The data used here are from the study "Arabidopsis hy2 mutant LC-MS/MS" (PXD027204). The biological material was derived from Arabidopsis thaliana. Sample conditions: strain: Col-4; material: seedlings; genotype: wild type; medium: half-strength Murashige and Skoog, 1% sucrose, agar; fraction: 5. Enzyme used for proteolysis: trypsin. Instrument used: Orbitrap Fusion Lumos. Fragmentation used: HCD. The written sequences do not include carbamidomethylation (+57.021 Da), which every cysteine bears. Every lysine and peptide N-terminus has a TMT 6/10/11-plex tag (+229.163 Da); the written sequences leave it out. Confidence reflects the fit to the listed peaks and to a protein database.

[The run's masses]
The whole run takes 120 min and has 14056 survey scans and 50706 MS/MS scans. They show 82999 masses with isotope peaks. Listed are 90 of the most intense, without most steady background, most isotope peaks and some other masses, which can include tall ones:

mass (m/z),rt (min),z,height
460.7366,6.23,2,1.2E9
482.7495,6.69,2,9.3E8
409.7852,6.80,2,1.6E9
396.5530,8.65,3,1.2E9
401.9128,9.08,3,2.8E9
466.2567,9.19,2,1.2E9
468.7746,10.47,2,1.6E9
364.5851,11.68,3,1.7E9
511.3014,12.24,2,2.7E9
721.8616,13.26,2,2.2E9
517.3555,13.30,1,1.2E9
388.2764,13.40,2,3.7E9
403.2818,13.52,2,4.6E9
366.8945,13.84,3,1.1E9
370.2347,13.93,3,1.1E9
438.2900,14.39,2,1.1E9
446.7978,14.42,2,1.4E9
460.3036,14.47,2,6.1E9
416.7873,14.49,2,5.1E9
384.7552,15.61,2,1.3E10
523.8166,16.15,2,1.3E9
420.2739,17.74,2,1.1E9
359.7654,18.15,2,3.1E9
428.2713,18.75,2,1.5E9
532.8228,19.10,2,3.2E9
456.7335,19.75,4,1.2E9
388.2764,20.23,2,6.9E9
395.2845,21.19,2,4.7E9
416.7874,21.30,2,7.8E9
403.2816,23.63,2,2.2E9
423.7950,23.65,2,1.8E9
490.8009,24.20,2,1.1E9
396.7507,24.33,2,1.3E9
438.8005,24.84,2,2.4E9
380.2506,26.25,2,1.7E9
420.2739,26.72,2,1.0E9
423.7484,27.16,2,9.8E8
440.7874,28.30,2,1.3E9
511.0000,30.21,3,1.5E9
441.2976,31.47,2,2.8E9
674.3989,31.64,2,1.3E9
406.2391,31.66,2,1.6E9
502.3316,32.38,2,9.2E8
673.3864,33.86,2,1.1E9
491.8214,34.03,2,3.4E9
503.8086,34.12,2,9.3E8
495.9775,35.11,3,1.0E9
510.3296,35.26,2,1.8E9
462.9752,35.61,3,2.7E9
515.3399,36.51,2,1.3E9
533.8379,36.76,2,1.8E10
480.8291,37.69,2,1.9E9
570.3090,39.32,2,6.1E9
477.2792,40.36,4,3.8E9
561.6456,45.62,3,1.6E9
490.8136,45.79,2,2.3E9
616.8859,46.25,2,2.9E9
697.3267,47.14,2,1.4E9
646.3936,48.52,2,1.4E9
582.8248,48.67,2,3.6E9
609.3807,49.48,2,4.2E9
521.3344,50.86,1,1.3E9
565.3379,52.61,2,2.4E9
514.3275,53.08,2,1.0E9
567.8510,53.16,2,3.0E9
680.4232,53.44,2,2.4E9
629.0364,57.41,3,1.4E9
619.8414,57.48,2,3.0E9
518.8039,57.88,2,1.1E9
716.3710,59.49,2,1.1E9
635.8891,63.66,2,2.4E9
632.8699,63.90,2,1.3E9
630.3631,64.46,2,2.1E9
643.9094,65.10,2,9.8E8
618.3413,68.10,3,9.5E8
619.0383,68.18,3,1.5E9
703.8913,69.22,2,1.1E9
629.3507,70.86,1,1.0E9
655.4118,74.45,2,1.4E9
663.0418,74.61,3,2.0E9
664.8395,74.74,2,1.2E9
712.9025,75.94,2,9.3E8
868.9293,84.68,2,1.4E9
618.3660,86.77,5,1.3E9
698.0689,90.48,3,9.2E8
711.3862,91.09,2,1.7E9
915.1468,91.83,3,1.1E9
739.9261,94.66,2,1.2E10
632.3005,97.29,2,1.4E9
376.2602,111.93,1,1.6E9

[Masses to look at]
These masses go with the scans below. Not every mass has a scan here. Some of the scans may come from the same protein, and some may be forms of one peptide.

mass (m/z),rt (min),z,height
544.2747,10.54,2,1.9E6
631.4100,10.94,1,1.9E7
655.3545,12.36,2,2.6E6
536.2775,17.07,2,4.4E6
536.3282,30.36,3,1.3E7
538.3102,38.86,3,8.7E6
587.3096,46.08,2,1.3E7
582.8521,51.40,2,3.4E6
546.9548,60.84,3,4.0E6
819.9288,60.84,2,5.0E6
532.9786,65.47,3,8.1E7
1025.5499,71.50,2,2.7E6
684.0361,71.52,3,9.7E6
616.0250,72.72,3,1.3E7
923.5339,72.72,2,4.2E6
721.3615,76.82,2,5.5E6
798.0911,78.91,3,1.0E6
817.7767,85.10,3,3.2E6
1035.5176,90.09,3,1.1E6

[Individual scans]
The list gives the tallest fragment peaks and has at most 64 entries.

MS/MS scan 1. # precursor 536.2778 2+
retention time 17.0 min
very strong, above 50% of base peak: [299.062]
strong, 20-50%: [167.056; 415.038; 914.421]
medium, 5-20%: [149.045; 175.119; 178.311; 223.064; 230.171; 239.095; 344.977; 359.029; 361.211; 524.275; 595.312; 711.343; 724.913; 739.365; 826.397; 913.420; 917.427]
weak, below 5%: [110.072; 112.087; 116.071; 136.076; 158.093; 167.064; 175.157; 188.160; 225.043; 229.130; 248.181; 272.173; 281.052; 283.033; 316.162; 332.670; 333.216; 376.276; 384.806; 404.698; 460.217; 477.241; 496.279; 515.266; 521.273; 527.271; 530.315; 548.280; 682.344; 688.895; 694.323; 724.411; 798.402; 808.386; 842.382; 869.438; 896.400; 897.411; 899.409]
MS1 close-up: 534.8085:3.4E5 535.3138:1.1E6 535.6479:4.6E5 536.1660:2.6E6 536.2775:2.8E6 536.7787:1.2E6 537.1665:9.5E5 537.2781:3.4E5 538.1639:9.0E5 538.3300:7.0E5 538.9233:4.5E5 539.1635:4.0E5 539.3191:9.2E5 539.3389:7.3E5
Top hit: MYASGSAR
Chance of being right: 99%
Explained peaks: y1 = 175.119 | y5 = 477.241 | y6 = 548.280 | y7 = 711.343 | b1 = 361.211 | b2 = 524.275 | b3 = 595.312 | b4 = 682.344 | b5 = 739.365 | b6 = 826.397 | y1-NH3 = 158.093 | y2-NH3 = 229.130 | y3-NH3 = 316.162 | y5-NH3 = 460.217 | b6-H2O = 808.386 | a1 = 333.216 | a2 = 496.279 | a6 = 798.402 | precursor-H2O++ = 527.271 | immonium R-NH3 = 112.087 | immonium Y = 136.076 | intact tag = 230.171

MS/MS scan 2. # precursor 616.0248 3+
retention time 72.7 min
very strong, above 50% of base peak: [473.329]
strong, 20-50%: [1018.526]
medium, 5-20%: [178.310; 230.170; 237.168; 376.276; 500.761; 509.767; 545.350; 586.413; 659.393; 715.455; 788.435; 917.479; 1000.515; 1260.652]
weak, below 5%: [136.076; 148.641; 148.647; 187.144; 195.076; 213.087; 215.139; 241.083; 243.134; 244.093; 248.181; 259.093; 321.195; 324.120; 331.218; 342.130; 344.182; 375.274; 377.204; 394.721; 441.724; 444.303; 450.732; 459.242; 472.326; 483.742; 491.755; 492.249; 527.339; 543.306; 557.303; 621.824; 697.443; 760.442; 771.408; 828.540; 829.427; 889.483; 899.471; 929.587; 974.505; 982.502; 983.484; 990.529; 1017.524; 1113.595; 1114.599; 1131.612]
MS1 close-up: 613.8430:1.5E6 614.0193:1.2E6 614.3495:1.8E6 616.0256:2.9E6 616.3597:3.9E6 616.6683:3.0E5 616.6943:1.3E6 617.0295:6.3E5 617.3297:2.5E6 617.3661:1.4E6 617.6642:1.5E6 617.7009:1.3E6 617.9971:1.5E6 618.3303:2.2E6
Top hit: TLTNEETLEIPK
Chance of being right: 99%
Explained peaks: y1 = 376.276 | y2 = 473.329 | y2++ = 237.168 | y3 = 586.413 | y4 = 715.455 | y5 = 828.540 | y6 = 929.587 | b1 = 331.218 | b2 = 444.303 | b3 = 545.350 | b4 = 659.393 | b5 = 788.435 | b6 = 917.479 | b7 = 1018.526 | b8 = 1131.612 | b9 = 1260.652 | y4-H2O = 697.443 | b3-H2O = 527.339 | b5-NH3 = 771.408 | b6-H2O = 899.471 | b7-H2O = 1000.515 | b8-H2O = 1113.595 | a5 = 760.442 | a6 = 889.483 | a7 = 990.529 | int. LT-CO = 187.144 | int. LT = 215.139 | int. EE-H2O = 241.083 | int. LE = 243.134 | int. NE = 244.093 | int. EE = 259.093 | int. ETL = 344.182 | intact tag = 230.170 | b8-H2O isotope = 1114.599

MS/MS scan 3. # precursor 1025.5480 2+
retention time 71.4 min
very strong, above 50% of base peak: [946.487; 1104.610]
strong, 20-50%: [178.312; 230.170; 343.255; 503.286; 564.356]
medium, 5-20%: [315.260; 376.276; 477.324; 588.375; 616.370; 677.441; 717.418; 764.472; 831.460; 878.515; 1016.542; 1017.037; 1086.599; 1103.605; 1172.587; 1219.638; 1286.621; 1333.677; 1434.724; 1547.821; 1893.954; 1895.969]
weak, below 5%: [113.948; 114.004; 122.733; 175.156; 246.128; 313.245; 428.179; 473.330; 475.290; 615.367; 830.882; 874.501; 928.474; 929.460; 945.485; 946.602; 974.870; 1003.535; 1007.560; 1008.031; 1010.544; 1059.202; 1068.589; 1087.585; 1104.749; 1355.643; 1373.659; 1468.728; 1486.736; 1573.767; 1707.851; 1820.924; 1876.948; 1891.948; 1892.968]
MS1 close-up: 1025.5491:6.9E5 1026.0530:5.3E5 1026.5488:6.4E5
Top hit: LCLTNDPENSLSTK
Chance of being right: 99%
Explained peaks: y1 = 376.276 | y2 = 477.324 | y3 = 564.356 | y4 = 677.441 | y5 = 764.472 | y6 = 878.515 | y7 = 1007.560 | y8 = 1104.610 | y9 = 1219.638 | y10 = 1333.677 | y11 = 1434.724 | y12 = 1547.821 | y13 = 1707.851 | b1 = 343.255 | b2 = 503.286 | b3 = 616.370 | b4 = 717.418 | b5 = 831.460 | b6 = 946.487 | b8 = 1172.587 | b9 = 1286.621 | b10 = 1373.659 | b11 = 1486.736 | b12 = 1573.767 | y8-H2O = 1086.599 | y8-NH3 = 1087.585 | b6-H2O = 928.474 | b6-NH3 = 929.460 | b10-H2O = 1355.643 | b11-H2O = 1468.728 | a1 = 315.260 | a2 = 475.290 | a3 = 588.375 | precursor-H2O++ = 1016.542 | precursor-NH3++ = 1017.037 | int. TNDP = 428.179 | intact tag = 230.170

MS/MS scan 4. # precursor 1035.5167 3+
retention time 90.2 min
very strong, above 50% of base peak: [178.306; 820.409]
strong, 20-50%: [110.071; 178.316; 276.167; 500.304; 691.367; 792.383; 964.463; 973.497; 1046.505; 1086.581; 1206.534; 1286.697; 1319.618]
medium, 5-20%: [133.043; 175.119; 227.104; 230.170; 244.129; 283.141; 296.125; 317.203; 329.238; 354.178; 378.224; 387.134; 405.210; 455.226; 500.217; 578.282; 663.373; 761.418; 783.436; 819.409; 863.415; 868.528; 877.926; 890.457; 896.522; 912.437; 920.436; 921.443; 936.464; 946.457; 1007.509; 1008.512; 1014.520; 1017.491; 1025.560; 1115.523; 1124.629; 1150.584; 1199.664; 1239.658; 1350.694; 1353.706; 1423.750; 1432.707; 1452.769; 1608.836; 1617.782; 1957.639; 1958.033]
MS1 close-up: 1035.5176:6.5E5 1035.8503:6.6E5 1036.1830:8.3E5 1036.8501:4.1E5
Top hit: SCTIEPECIIGQHSILM[+15.9949]EGSLVETR
Chance of being right: 99%
Explained peaks: y1 = 175.119 | y2 = 276.167 | y3 = 405.210 | y7 = 761.418 | y8 = 890.457 | y10 = 1150.584 | y12 = 1350.694 | b1 = 317.203 | b3 = 578.282 | b4 = 691.367 | b5 = 820.409 | b7 = 1046.505 | b8 = 1206.534 | b9 = 1319.618 | b10 = 1432.707 | b12 = 1617.782 | b13++ = 877.926 | b14++ = 921.443 | y4-NH3++ = 244.129 | y9-CH4SO = 973.497 | y10-CH4SO = 1086.581 | y11-CH4SO = 1199.664 | y12-CH4SO = 1286.697 | y13-CH4SO = 1423.750 | y15-CH4SO = 1608.836 | b14-H2O++ = 912.437 | a4 = 663.373 | int. PEC = 387.134 | int. PECI = 500.217 | immonium H = 110.071 | immonium C(cam) = 133.043 | intact tag = 230.170

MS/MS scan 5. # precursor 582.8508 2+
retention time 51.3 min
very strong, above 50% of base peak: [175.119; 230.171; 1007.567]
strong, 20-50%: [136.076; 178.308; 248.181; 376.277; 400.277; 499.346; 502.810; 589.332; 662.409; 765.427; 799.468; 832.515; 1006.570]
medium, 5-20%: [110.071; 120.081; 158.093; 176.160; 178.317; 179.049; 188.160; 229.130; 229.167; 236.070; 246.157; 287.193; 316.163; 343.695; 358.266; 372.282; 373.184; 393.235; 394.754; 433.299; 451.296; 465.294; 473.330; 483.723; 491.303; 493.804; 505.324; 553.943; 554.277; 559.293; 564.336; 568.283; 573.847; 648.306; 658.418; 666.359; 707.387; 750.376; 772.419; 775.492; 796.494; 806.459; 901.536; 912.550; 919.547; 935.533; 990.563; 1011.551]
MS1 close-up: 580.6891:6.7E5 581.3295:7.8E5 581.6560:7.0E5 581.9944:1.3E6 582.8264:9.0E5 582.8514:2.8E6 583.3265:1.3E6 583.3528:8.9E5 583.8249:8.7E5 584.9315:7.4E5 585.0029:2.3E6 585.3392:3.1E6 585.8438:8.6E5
Top hit: GIVYLGSAR
Chance of being right: 99%
Explained peaks: y1 = 175.119 | y2 = 246.157 | y6 = 666.359 | y7 = 765.427 | b1 = 287.193 | b2 = 400.277 | b3 = 499.346 | b4 = 662.409 | b5 = 775.492 | b6 = 832.515 | b7 = 919.547 | y1-NH3 = 158.093 | y2-NH3 = 229.130 | y3-NH3 = 316.163 | y4-NH3 = 373.184 | b7-H2O = 901.536 | a2 = 372.282 | precursor-H2O++ = 573.847 | immonium Y = 136.076 | intact tag = 230.171

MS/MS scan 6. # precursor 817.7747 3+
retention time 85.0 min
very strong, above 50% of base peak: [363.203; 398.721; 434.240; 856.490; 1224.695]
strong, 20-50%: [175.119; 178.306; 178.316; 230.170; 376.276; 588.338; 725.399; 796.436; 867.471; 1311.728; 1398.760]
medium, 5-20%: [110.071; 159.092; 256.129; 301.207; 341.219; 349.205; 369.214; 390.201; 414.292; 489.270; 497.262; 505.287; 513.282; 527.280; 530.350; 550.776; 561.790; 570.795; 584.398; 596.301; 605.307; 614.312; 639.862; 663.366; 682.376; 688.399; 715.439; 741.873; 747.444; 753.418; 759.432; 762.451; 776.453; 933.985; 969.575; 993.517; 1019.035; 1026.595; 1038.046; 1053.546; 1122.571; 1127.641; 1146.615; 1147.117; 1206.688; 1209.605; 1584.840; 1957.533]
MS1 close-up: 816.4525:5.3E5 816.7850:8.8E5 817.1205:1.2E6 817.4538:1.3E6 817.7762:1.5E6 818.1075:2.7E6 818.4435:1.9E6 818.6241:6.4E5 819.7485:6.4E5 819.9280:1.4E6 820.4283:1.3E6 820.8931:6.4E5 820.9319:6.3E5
Top hit: CVVHAAWSSPTGLPAATIIDR
Chance of being right: 99%
Explained peaks: y1 = 175.119 | y6 = 688.399 | y7 = 759.432 | y8 = 856.490 | y9 = 969.575 | y10 = 1026.595 | y11 = 1127.641 | y12 = 1224.695 | y13 = 1311.728 | y14 = 1398.760 | y15 = 1584.840 | b1 = 390.201 | b2 = 489.270 | b3 = 588.338 | b4 = 725.399 | b4++ = 363.203 | b5 = 796.436 | b5++ = 398.721 | b6 = 867.471 | b6++ = 434.240 | b7 = 1053.546 | b7++ = 527.280 | b8++ = 570.795 | b9++ = 614.312 | b12++ = 741.873 | y10-NH3++ = 505.287 | y12-H2O = 1206.688 | b8-H2O = 1122.571 | b8-H2O++ = 561.790 | b9-H2O = 1209.605 | b9-H2O++ = 605.307 | int. PTG = 256.129 | int. PTGL = 369.214 | immonium H = 110.071 | immonium W = 159.092 | intact tag = 230.170

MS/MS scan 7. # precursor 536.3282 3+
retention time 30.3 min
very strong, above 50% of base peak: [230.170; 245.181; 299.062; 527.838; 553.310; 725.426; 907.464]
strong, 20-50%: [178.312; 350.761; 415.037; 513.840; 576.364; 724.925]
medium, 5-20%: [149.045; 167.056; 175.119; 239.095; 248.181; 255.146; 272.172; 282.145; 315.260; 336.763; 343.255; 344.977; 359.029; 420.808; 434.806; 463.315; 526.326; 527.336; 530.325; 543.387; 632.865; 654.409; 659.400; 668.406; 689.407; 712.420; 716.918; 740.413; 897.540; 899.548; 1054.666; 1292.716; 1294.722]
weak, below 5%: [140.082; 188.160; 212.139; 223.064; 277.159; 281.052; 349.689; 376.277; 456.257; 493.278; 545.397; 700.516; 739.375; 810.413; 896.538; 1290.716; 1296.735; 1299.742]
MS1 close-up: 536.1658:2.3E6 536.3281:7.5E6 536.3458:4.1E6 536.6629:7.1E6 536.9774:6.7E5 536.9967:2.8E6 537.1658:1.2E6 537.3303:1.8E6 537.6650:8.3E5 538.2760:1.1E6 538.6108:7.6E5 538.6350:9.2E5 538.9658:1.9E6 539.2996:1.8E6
Top hit: LKPAGEPPSPR
Chance of being right: 99%
Explained peaks: y1 = 175.119 | y2 = 272.172 | y4 = 456.257 | y5 = 553.310 | y5++ = 277.159 | y7 = 739.375 | y8 = 810.413 | y9 = 907.464 | y10++ = 632.865 | b1 = 343.255 | b2 = 700.516 | b2++ = 350.761 | b4++ = 434.806 | b5++ = 463.315 | b6 = 1054.666 | b6++ = 527.838 | b7++ = 576.364 | b9++ = 668.406 | y2-NH3 = 255.146 | b9-H2O++ = 659.400 | a1 = 315.260 | precursor-H2O+++ = 530.325 | int. PPS = 282.145 | intact tag = 230.170

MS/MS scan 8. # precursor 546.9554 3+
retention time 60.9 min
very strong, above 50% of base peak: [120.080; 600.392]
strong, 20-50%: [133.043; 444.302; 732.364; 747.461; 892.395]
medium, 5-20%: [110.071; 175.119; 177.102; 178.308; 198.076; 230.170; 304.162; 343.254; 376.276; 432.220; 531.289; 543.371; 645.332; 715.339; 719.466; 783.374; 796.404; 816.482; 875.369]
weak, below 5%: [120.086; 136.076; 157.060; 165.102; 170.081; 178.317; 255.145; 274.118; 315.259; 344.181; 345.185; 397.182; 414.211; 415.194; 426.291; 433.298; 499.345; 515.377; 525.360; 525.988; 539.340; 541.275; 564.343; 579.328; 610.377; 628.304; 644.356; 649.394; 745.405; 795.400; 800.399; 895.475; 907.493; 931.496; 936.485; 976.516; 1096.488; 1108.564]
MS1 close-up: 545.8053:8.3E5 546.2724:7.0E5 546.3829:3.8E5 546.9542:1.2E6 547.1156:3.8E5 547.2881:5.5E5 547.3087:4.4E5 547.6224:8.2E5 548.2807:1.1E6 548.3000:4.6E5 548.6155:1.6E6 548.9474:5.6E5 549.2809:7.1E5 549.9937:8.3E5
Top hit: ITVGFCSNVQER
Chance of being right: 99%
Explained peaks: y1 = 175.119 | y2 = 304.162 | y3 = 432.220 | y4 = 531.289 | y5 = 645.332 | y6 = 732.364 | y7 = 892.395 | y9 = 1096.488 | b1 = 343.254 | b2 = 444.302 | b3 = 543.371 | b4 = 600.392 | b5 = 747.461 | b6 = 907.493 | b8 = 1108.564 | y3-H2O = 414.211 | y3-NH3 = 415.194 | y5-NH3 = 628.304 | y6-NH3 = 715.339 | y7-NH3 = 875.369 | b2-H2O = 426.291 | b3-H2O = 525.360 | b7-H2O = 976.516 | a1 = 315.259 | a3 = 515.377 | a5 = 719.466 | precursor-NH3+++ = 541.275 | immonium F = 120.080 | immonium C(cam) = 133.043 | intact tag = 230.170

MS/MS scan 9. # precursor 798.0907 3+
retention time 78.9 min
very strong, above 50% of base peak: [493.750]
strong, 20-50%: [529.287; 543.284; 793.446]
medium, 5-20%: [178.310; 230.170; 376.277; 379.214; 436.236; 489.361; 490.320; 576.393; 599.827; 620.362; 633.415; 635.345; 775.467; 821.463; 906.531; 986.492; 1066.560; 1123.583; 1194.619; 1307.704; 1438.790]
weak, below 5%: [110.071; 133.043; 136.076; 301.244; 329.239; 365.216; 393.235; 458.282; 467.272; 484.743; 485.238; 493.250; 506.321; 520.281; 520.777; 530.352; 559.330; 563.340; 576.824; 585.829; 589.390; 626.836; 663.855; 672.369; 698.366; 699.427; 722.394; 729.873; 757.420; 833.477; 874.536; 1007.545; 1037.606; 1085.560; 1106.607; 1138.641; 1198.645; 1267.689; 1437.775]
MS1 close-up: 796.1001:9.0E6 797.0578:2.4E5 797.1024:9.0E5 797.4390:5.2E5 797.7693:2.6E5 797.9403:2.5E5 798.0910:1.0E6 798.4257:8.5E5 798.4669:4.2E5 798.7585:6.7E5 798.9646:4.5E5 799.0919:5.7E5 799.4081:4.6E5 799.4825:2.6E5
Top hit: YIGGHNDVLAGCICGSLK
Chance of being right: 99%
Explained peaks: y1 = 376.277 | y2 = 489.361 | y3 = 576.393 | y4 = 633.415 | y5 = 793.446 | y6 = 906.531 | y7 = 1066.560 | y8 = 1123.583 | y9 = 1194.619 | y10 = 1307.704 | b1 = 393.235 | b2 = 506.321 | b3 = 563.340 | b4 = 620.362 | b5 = 757.420 | b5++ = 379.214 | b6++ = 436.236 | b7 = 986.492 | b7++ = 493.750 | b8 = 1085.560 | b8++ = 543.284 | b9 = 1198.645 | b9++ = 599.827 | b10++ = 635.345 | b11++ = 663.855 | b7-H2O++ = 484.743 | b7-NH3++ = 485.238 | b10-NH3++ = 626.836 | immonium H = 110.071 | immonium C(cam) = 133.043 | immonium Y = 136.076 | intact tag = 230.170

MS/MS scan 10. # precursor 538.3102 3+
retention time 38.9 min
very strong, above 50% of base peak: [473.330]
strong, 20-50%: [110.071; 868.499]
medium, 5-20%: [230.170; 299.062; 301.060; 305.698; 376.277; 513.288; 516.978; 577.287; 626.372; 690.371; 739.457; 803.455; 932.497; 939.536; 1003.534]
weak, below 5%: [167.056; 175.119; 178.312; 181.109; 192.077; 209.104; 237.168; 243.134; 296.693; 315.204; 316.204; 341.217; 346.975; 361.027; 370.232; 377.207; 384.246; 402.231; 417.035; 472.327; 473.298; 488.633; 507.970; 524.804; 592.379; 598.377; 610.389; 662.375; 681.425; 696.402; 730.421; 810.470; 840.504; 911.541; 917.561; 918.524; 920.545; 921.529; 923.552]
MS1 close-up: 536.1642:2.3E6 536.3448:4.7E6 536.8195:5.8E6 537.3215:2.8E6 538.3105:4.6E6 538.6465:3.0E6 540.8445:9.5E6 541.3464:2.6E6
Top hit: M[+15.9949]AEILEAHPK
Chance of being right: 99%
Explained peaks: y1 = 376.277 | y2 = 473.330 | y2++ = 237.168 | y3 = 610.389 | y3++ = 305.698 | y4 = 681.425 | y4++ = 341.217 | y5 = 810.470 | y6 = 923.552 | b1 = 377.207 | b3 = 577.287 | b4 = 690.371 | b5 = 803.455 | b6 = 932.497 | b7 = 1003.534 | y3-H2O = 592.379 | b2-CH4SO = 384.246 | b3-CH4SO = 513.288 | b4-CH4SO = 626.372 | b5-CH4SO = 739.457 | b6-CH4SO = 868.499 | b7-CH4SO = 939.536 | a4 = 662.375 | precursor-CH4SO+++ = 516.978 | int. AH-CO = 181.109 | int. AH = 209.104 | int. EI = 243.134 | immonium H = 110.071 | intact tag = 230.170

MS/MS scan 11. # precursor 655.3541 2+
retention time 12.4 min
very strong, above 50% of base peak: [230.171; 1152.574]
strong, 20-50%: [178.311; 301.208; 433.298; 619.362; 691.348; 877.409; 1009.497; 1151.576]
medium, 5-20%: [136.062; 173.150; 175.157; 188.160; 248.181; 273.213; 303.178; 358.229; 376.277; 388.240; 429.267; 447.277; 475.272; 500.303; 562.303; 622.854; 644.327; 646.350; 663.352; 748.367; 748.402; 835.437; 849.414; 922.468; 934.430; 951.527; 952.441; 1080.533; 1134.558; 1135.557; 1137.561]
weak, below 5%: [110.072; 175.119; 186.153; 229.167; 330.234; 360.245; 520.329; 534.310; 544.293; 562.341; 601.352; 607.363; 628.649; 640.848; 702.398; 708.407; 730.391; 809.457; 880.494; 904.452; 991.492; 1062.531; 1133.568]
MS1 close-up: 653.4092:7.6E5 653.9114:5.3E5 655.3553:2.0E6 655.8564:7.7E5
Top hit: ASSSEGEGK
Chance of being right: 99%
Explained peaks: y1 = 376.277 | y2 = 433.298 | y3 = 562.341 | y4 = 619.362 | y5 = 748.402 | y6 = 835.437 | y7 = 922.468 | y8 = 1009.497 | b1 = 301.208 | b2 = 388.240 | b3 = 475.272 | b4 = 562.303 | b5 = 691.348 | b6 = 748.367 | b7 = 877.409 | b8 = 934.430 | y4-H2O = 601.352 | y5-H2O = 730.391 | y7-H2O = 904.452 | y8-H2O = 991.492 | b4-H2O = 544.293 | a1 = 273.213 | a2 = 360.245 | a3 = 447.277 | a4 = 534.310 | a5 = 663.352 | a7 = 849.414 | precursor-H2O++ = 646.350 | intact tag = 230.171
Looks chimeric with: QAATTSSGK, charge 2, m/z 654.88; its peaks: b2 = 429.267 | b3 = 500.303 | y3 = 520.329 | y4 = 607.363 | b5 = 702.398 | y5 = 708.407 | y6 = 809.457 | y7 = 880.494 | y8 = 951.527

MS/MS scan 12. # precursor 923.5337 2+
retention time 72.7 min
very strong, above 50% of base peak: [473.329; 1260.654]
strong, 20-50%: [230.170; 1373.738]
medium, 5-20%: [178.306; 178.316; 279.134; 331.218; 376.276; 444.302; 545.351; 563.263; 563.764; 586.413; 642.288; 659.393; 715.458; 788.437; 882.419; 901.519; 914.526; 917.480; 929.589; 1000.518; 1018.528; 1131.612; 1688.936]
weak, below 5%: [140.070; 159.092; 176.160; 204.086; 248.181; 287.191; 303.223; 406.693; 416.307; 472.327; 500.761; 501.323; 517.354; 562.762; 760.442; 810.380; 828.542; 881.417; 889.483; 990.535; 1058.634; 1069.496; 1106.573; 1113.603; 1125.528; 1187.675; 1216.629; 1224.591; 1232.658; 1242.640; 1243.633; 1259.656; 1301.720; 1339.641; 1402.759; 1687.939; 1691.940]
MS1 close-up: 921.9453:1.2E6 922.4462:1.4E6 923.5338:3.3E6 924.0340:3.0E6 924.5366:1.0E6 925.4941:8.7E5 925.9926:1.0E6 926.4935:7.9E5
The same neutral mass as scan 2, at another charge and at about the same time. The peaks in common include that scan's b8, b9, y1, y2, y3, y4, y5 and y6.
Top hit: TLTNEETLEIPK
Chance of being right: 99%
Explained peaks: y1 = 376.276 | y2 = 473.329 | y3 = 586.413 | y4 = 715.458 | y5 = 828.542 | y6 = 929.589 | y7 = 1058.634 | y8 = 1187.675 | y9 = 1301.720 | y10 = 1402.759 | b1 = 331.218 | b2 = 444.302 | b3 = 545.351 | b4 = 659.393 | b5 = 788.437 | b6 = 917.480 | b7 = 1018.528 | b8 = 1131.612 | b9 = 1260.654 | b10 = 1373.738 | b7-H2O = 1000.518 | b8-H2O = 1113.603 | b9-H2O = 1242.640 | b9-NH3 = 1243.633 | a1 = 303.223 | a2 = 416.307 | a3 = 517.354 | a5 = 760.442 | a6 = 889.483 | a7 = 990.535 | a9 = 1232.658 | precursor-H2O++ = 914.526 | intact tag = 230.170

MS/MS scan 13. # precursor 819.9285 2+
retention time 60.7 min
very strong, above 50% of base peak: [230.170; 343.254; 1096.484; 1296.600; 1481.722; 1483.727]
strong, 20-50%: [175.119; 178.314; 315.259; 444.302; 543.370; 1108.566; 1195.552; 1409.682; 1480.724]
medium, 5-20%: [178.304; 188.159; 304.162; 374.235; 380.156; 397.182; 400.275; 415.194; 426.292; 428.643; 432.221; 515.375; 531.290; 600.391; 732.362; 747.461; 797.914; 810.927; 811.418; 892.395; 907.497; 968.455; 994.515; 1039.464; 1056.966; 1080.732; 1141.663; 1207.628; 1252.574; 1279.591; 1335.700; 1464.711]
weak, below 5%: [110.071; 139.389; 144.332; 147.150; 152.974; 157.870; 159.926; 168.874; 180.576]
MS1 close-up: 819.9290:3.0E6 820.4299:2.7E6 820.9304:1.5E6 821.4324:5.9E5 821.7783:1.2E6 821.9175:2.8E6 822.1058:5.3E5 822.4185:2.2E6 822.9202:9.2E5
The same neutral mass as scan 8, in a different charge state and at about the same time. Recurring here: scan 8's b8, y1, y2, y3, y4, y6, y7 and y9.
Top hit: ITVGFCSNVQER
Chance of being right: 99%
Explained peaks: y1 = 175.119 | y2 = 304.162 | y3 = 432.221 | y4 = 531.290 | y6 = 732.362 | y7 = 892.395 | y8 = 1039.464 | y9 = 1096.484 | y10 = 1195.552 | y11 = 1296.600 | b1 = 343.254 | b2 = 444.302 | b3 = 543.370 | b4 = 600.391 | b5 = 747.461 | b6 = 907.497 | b7 = 994.515 | b8 = 1108.566 | b9 = 1207.628 | b10 = 1335.700 | y3-NH3 = 415.194 | b2-H2O = 426.292 | a1 = 315.259 | a3 = 515.375 | precursor-H2O++ = 810.927 | precursor-NH3++ = 811.418 | intact tag = 230.170

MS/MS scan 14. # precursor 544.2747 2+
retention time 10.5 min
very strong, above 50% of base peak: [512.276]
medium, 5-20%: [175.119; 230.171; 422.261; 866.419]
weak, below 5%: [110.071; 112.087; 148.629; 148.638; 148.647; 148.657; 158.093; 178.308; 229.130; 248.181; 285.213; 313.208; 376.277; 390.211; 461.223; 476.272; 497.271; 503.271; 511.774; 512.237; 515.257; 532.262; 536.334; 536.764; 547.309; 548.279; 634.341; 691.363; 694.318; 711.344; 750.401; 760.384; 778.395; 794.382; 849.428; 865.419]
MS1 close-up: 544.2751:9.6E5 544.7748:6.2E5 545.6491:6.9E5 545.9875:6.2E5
Against scan 1, this peptide measures about 15.99 Da heavier. The peaks in common include scan 1's y1, y6 and y7.
Top hit: M[+15.9949]YASGSAR
Chance of being right: 99%
Explained peaks: y1 = 175.119 | y4 = 390.211 | y6 = 548.279 | y7 = 711.344 | y1-NH3 = 158.093 | y2-NH3 = 229.130 | y7-NH3 = 694.318 | b2-CH4SO = 476.272 | b3-CH4SO = 547.309 | b4-CH4SO = 634.341 | b5-CH4SO = 691.363 | b6-CH4SO = 778.395 | b7-CH4SO = 849.428 | a2 = 512.276 | immonium R-NH3 = 112.087 | intact tag = 230.171

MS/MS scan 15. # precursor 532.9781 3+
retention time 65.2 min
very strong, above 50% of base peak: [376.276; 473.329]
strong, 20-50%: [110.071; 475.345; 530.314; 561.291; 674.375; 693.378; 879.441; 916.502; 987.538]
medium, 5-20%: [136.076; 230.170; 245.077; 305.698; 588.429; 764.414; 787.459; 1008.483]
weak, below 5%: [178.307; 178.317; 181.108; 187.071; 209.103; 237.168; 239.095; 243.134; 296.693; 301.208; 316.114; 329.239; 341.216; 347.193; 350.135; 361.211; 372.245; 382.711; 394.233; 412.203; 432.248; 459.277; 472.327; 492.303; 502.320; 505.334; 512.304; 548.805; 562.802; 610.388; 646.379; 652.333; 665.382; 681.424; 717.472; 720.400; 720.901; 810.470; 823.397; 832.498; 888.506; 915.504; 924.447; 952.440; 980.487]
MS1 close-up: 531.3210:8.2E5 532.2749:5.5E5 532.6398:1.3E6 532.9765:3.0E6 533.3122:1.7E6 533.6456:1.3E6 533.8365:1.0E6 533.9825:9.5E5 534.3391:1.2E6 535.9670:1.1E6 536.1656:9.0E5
Relative to scan 10, this peptide measures about 16.00 Da lighter. Recurring here: that scan's y1, y2, y2++, y3, y3++, y4, y4++ and y5. Moved by the same mass: scan 10's b1 to 361.211, b3 to 561.291, b4 to 674.375, b5 to 787.459, b6 to 916.502.
Top hit: MAEILEAHPK
Chance of being right: 99%
Explained peaks: y1 = 376.276 | y2 = 473.329 | y2++ = 237.168 | y3 = 610.388 | y3++ = 305.698 | y4 = 681.424 | y4++ = 341.216 | y5 = 810.470 | b1 = 361.211 | b2 = 432.248 | b3 = 561.291 | b4 = 674.375 | b5 = 787.459 | b6 = 916.502 | b7 = 987.538 | b8++ = 562.802 | a4 = 646.379 | a6 = 888.506 | int. AH-CO = 181.108 | int. AH = 209.103 | int. EI = 243.134 | immonium H = 110.071 | intact tag = 230.170
Looks chimeric with: AASAYADELVK, charge 3, m/z 532.64; its peaks: b2 = 372.245 | b3 = 459.277 | y2 = 475.345 | b4 = 530.314 | y3 = 588.429 | b5 = 693.378 | y4 = 717.472 | b6 = 764.414 | y5 = 832.498 | b7 = 879.441 | b8 = 1008.483

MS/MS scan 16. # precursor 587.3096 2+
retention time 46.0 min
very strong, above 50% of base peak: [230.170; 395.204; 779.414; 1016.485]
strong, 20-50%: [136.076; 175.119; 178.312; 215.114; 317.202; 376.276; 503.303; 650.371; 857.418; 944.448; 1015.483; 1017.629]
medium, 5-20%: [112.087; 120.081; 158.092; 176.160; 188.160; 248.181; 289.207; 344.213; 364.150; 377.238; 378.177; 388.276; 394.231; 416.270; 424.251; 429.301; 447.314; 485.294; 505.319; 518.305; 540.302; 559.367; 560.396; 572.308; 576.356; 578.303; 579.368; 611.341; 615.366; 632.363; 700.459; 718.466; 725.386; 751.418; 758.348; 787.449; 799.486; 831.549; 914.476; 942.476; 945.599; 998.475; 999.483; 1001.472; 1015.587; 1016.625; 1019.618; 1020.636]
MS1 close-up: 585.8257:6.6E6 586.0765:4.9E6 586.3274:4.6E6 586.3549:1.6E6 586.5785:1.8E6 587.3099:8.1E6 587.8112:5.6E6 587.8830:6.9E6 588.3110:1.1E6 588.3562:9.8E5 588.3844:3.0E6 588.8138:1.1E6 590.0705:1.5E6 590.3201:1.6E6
Top hit: SVSFEYGR
Chance of being right: 99%
Explained peaks: y1 = 175.119 | y3 = 395.204 | y6 = 758.348 | y7 = 857.418 | b1 = 317.202 | b2 = 416.270 | b3 = 503.303 | b4 = 650.371 | b5 = 779.414 | b6 = 942.476 | y1-NH3 = 158.092 | y2-NH3 = 215.114 | y3-NH3 = 378.177 | b3-H2O = 485.294 | b4-H2O = 632.363 | a1 = 289.207 | a2 = 388.276 | a5 = 751.418 | a6 = 914.476 | precursor-H2O++ = 578.303 | int. SFE = 364.150 | immonium R-NH3 = 112.087 | immonium F = 120.081 | immonium Y = 136.076 | intact tag = 230.170

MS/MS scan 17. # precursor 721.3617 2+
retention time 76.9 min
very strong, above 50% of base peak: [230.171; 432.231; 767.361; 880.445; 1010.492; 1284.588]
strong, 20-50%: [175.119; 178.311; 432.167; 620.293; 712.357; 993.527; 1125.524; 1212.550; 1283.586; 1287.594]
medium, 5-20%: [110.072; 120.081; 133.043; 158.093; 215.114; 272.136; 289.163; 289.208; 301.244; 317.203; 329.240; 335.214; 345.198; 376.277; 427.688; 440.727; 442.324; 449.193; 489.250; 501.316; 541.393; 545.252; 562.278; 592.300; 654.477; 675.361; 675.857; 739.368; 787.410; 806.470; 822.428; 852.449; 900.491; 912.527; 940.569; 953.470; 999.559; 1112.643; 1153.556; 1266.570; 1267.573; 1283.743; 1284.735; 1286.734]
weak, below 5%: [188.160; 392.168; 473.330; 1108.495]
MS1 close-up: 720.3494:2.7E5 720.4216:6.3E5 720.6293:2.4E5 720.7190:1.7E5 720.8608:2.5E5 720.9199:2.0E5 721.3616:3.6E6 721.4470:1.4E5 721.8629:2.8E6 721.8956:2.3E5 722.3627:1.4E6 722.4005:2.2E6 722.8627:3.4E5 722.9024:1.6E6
Top hit: SDGMFLLCGGR
Chance of being right: 99%
Explained peaks: y1 = 175.119 | y3 = 289.163 | y4 = 449.193 | y5 = 562.278 | y6 = 675.361 | y7 = 822.428 | y8 = 953.470 | y9 = 1010.492 | y10 = 1125.524 | b1 = 317.203 | b2 = 432.231 | b3 = 489.250 | b4 = 620.293 | b5 = 767.361 | b6 = 880.445 | b7 = 993.527 | b8 = 1153.556 | y1-NH3 = 158.093 | y2-NH3 = 215.114 | y3-NH3 = 272.136 | y4-NH3 = 432.167 | y5-NH3 = 545.252 | y10-NH3 = 1108.495 | a1 = 289.208 | a4 = 592.300 | a5 = 739.368 | a6 = 852.449 | precursor-H2O++ = 712.357 | immonium F = 120.081 | immonium C(cam) = 133.043 | intact tag = 230.171

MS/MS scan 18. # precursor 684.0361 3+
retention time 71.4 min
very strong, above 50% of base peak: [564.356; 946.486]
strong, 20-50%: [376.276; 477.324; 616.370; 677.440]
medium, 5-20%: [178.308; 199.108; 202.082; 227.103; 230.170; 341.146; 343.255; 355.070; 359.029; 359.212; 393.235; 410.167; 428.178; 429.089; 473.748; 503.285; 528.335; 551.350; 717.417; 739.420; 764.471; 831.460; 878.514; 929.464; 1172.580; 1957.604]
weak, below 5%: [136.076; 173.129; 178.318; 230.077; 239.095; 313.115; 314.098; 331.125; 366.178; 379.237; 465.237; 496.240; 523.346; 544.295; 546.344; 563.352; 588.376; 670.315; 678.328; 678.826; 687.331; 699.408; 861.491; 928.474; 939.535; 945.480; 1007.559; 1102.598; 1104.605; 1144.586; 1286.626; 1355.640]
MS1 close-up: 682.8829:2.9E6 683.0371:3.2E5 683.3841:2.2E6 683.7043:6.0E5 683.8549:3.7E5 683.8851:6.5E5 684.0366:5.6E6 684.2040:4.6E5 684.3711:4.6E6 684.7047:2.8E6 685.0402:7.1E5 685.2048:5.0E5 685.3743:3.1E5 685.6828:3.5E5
The same neutral mass as scan 3, at another charge and at about the same time. Recurring here: that scan's y1, y2, y3, y4, y5, y6, y7 and y8.
Top hit: LCLTNDPENSLSTK
Chance of being right: 99%
Explained peaks: y1 = 376.276 | y2 = 477.324 | y3 = 564.356 | y4 = 677.440 | y5 = 764.471 | y6 = 878.514 | y7 = 1007.559 | y8 = 1104.605 | b1 = 343.255 | b2 = 503.285 | b3 = 616.370 | b4 = 717.417 | b5 = 831.460 | b6 = 946.486 | b8 = 1172.580 | b9 = 1286.626 | y3-H2O = 546.344 | y6-NH3 = 861.491 | y8-NH3++ = 544.295 | b4-H2O = 699.408 | b6-H2O = 928.474 | b6-NH3 = 929.464 | b10-H2O = 1355.640 | a3 = 588.376 | a8 = 1144.586 | int. PE-CO = 199.108 | int. NS = 202.082 | int. PE = 227.103 | int. ND = 230.077 | int. TND-H2O = 313.115 | int. TND = 331.125 | int. PEN = 341.146 | int. TNDP = 428.178 | intact tag = 230.170

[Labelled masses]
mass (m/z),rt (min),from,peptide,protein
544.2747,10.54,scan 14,M[+15.9949]YASGSAR,BSL1
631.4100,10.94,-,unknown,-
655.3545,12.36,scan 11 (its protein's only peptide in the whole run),ASSSEGEGK,FTSH9 (rests on one peptide)
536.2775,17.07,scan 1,MYASGSAR,BSL1
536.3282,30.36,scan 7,LKPAGEPPSPR,BSL1
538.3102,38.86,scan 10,M[+15.9949]AEILEAHPK,CGS1
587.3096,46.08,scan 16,SVSFEYGR,CGS1
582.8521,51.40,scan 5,GIVYLGSAR,F17J6.9
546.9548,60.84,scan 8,ITVGFCSNVQER,GAMMACAL1 (or a close relative)
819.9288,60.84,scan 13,ITVGFCSNVQER,GAMMACAL1 (or a close relative)
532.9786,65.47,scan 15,MAEILEAHPK,CGS1
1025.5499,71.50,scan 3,LCLTNDPENSLSTK,F17J6.9
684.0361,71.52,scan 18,LCLTNDPENSLSTK,F17J6.9
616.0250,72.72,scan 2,TLTNEETLEIPK,GAMMACAL1 (or a close relative)
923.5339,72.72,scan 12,TLTNEETLEIPK,GAMMACAL1 (or a close relative)
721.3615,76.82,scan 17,SDGMFLLCGGR,BSL1
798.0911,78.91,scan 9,YIGGHNDVLAGCICGSLK,CGS1
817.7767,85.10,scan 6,CVVHAAWSSPTGLPAATIIDR,GAMMACAL1
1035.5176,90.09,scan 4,SCTIEPECIIGQHSILM[+15.9949]EGSLVETR,GAMMACAL1 (or a close relative)

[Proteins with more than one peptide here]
- Scans 1, 7, 14 and 17: 3 peptides of Serine/threonine-protein phosphatase BSL1 (BSL1, Q8L7U5). These scans cover residues 89-99 and 206-224 of its 881 residues.
- Scans 2, 4, 6, 8, 12 and 13: 4 peptides of Gamma carbonic anhydrase-like 1, mitochondrial (GAMMACAL1, Q9FMV1). These scans cover residues 105-137, 149-173 and 204-215 of its 252 residues. 3 of the peptides could also come from a close relative.
- Scans 3, 5 and 18: 2 peptides of Uncharacterized protein F17J6.9 (F17J6.9, Q9C6Q0). These scans cover residues 90-98 and 353-366 of its 675 residues.
- Scans 9, 10, 15 and 16: 3 peptides of Cystathionine gamma-synthase 1, chloroplastic (CGS1, P55217). These scans cover residues 221-228, 380-397 and 442-451 of its 563 residues.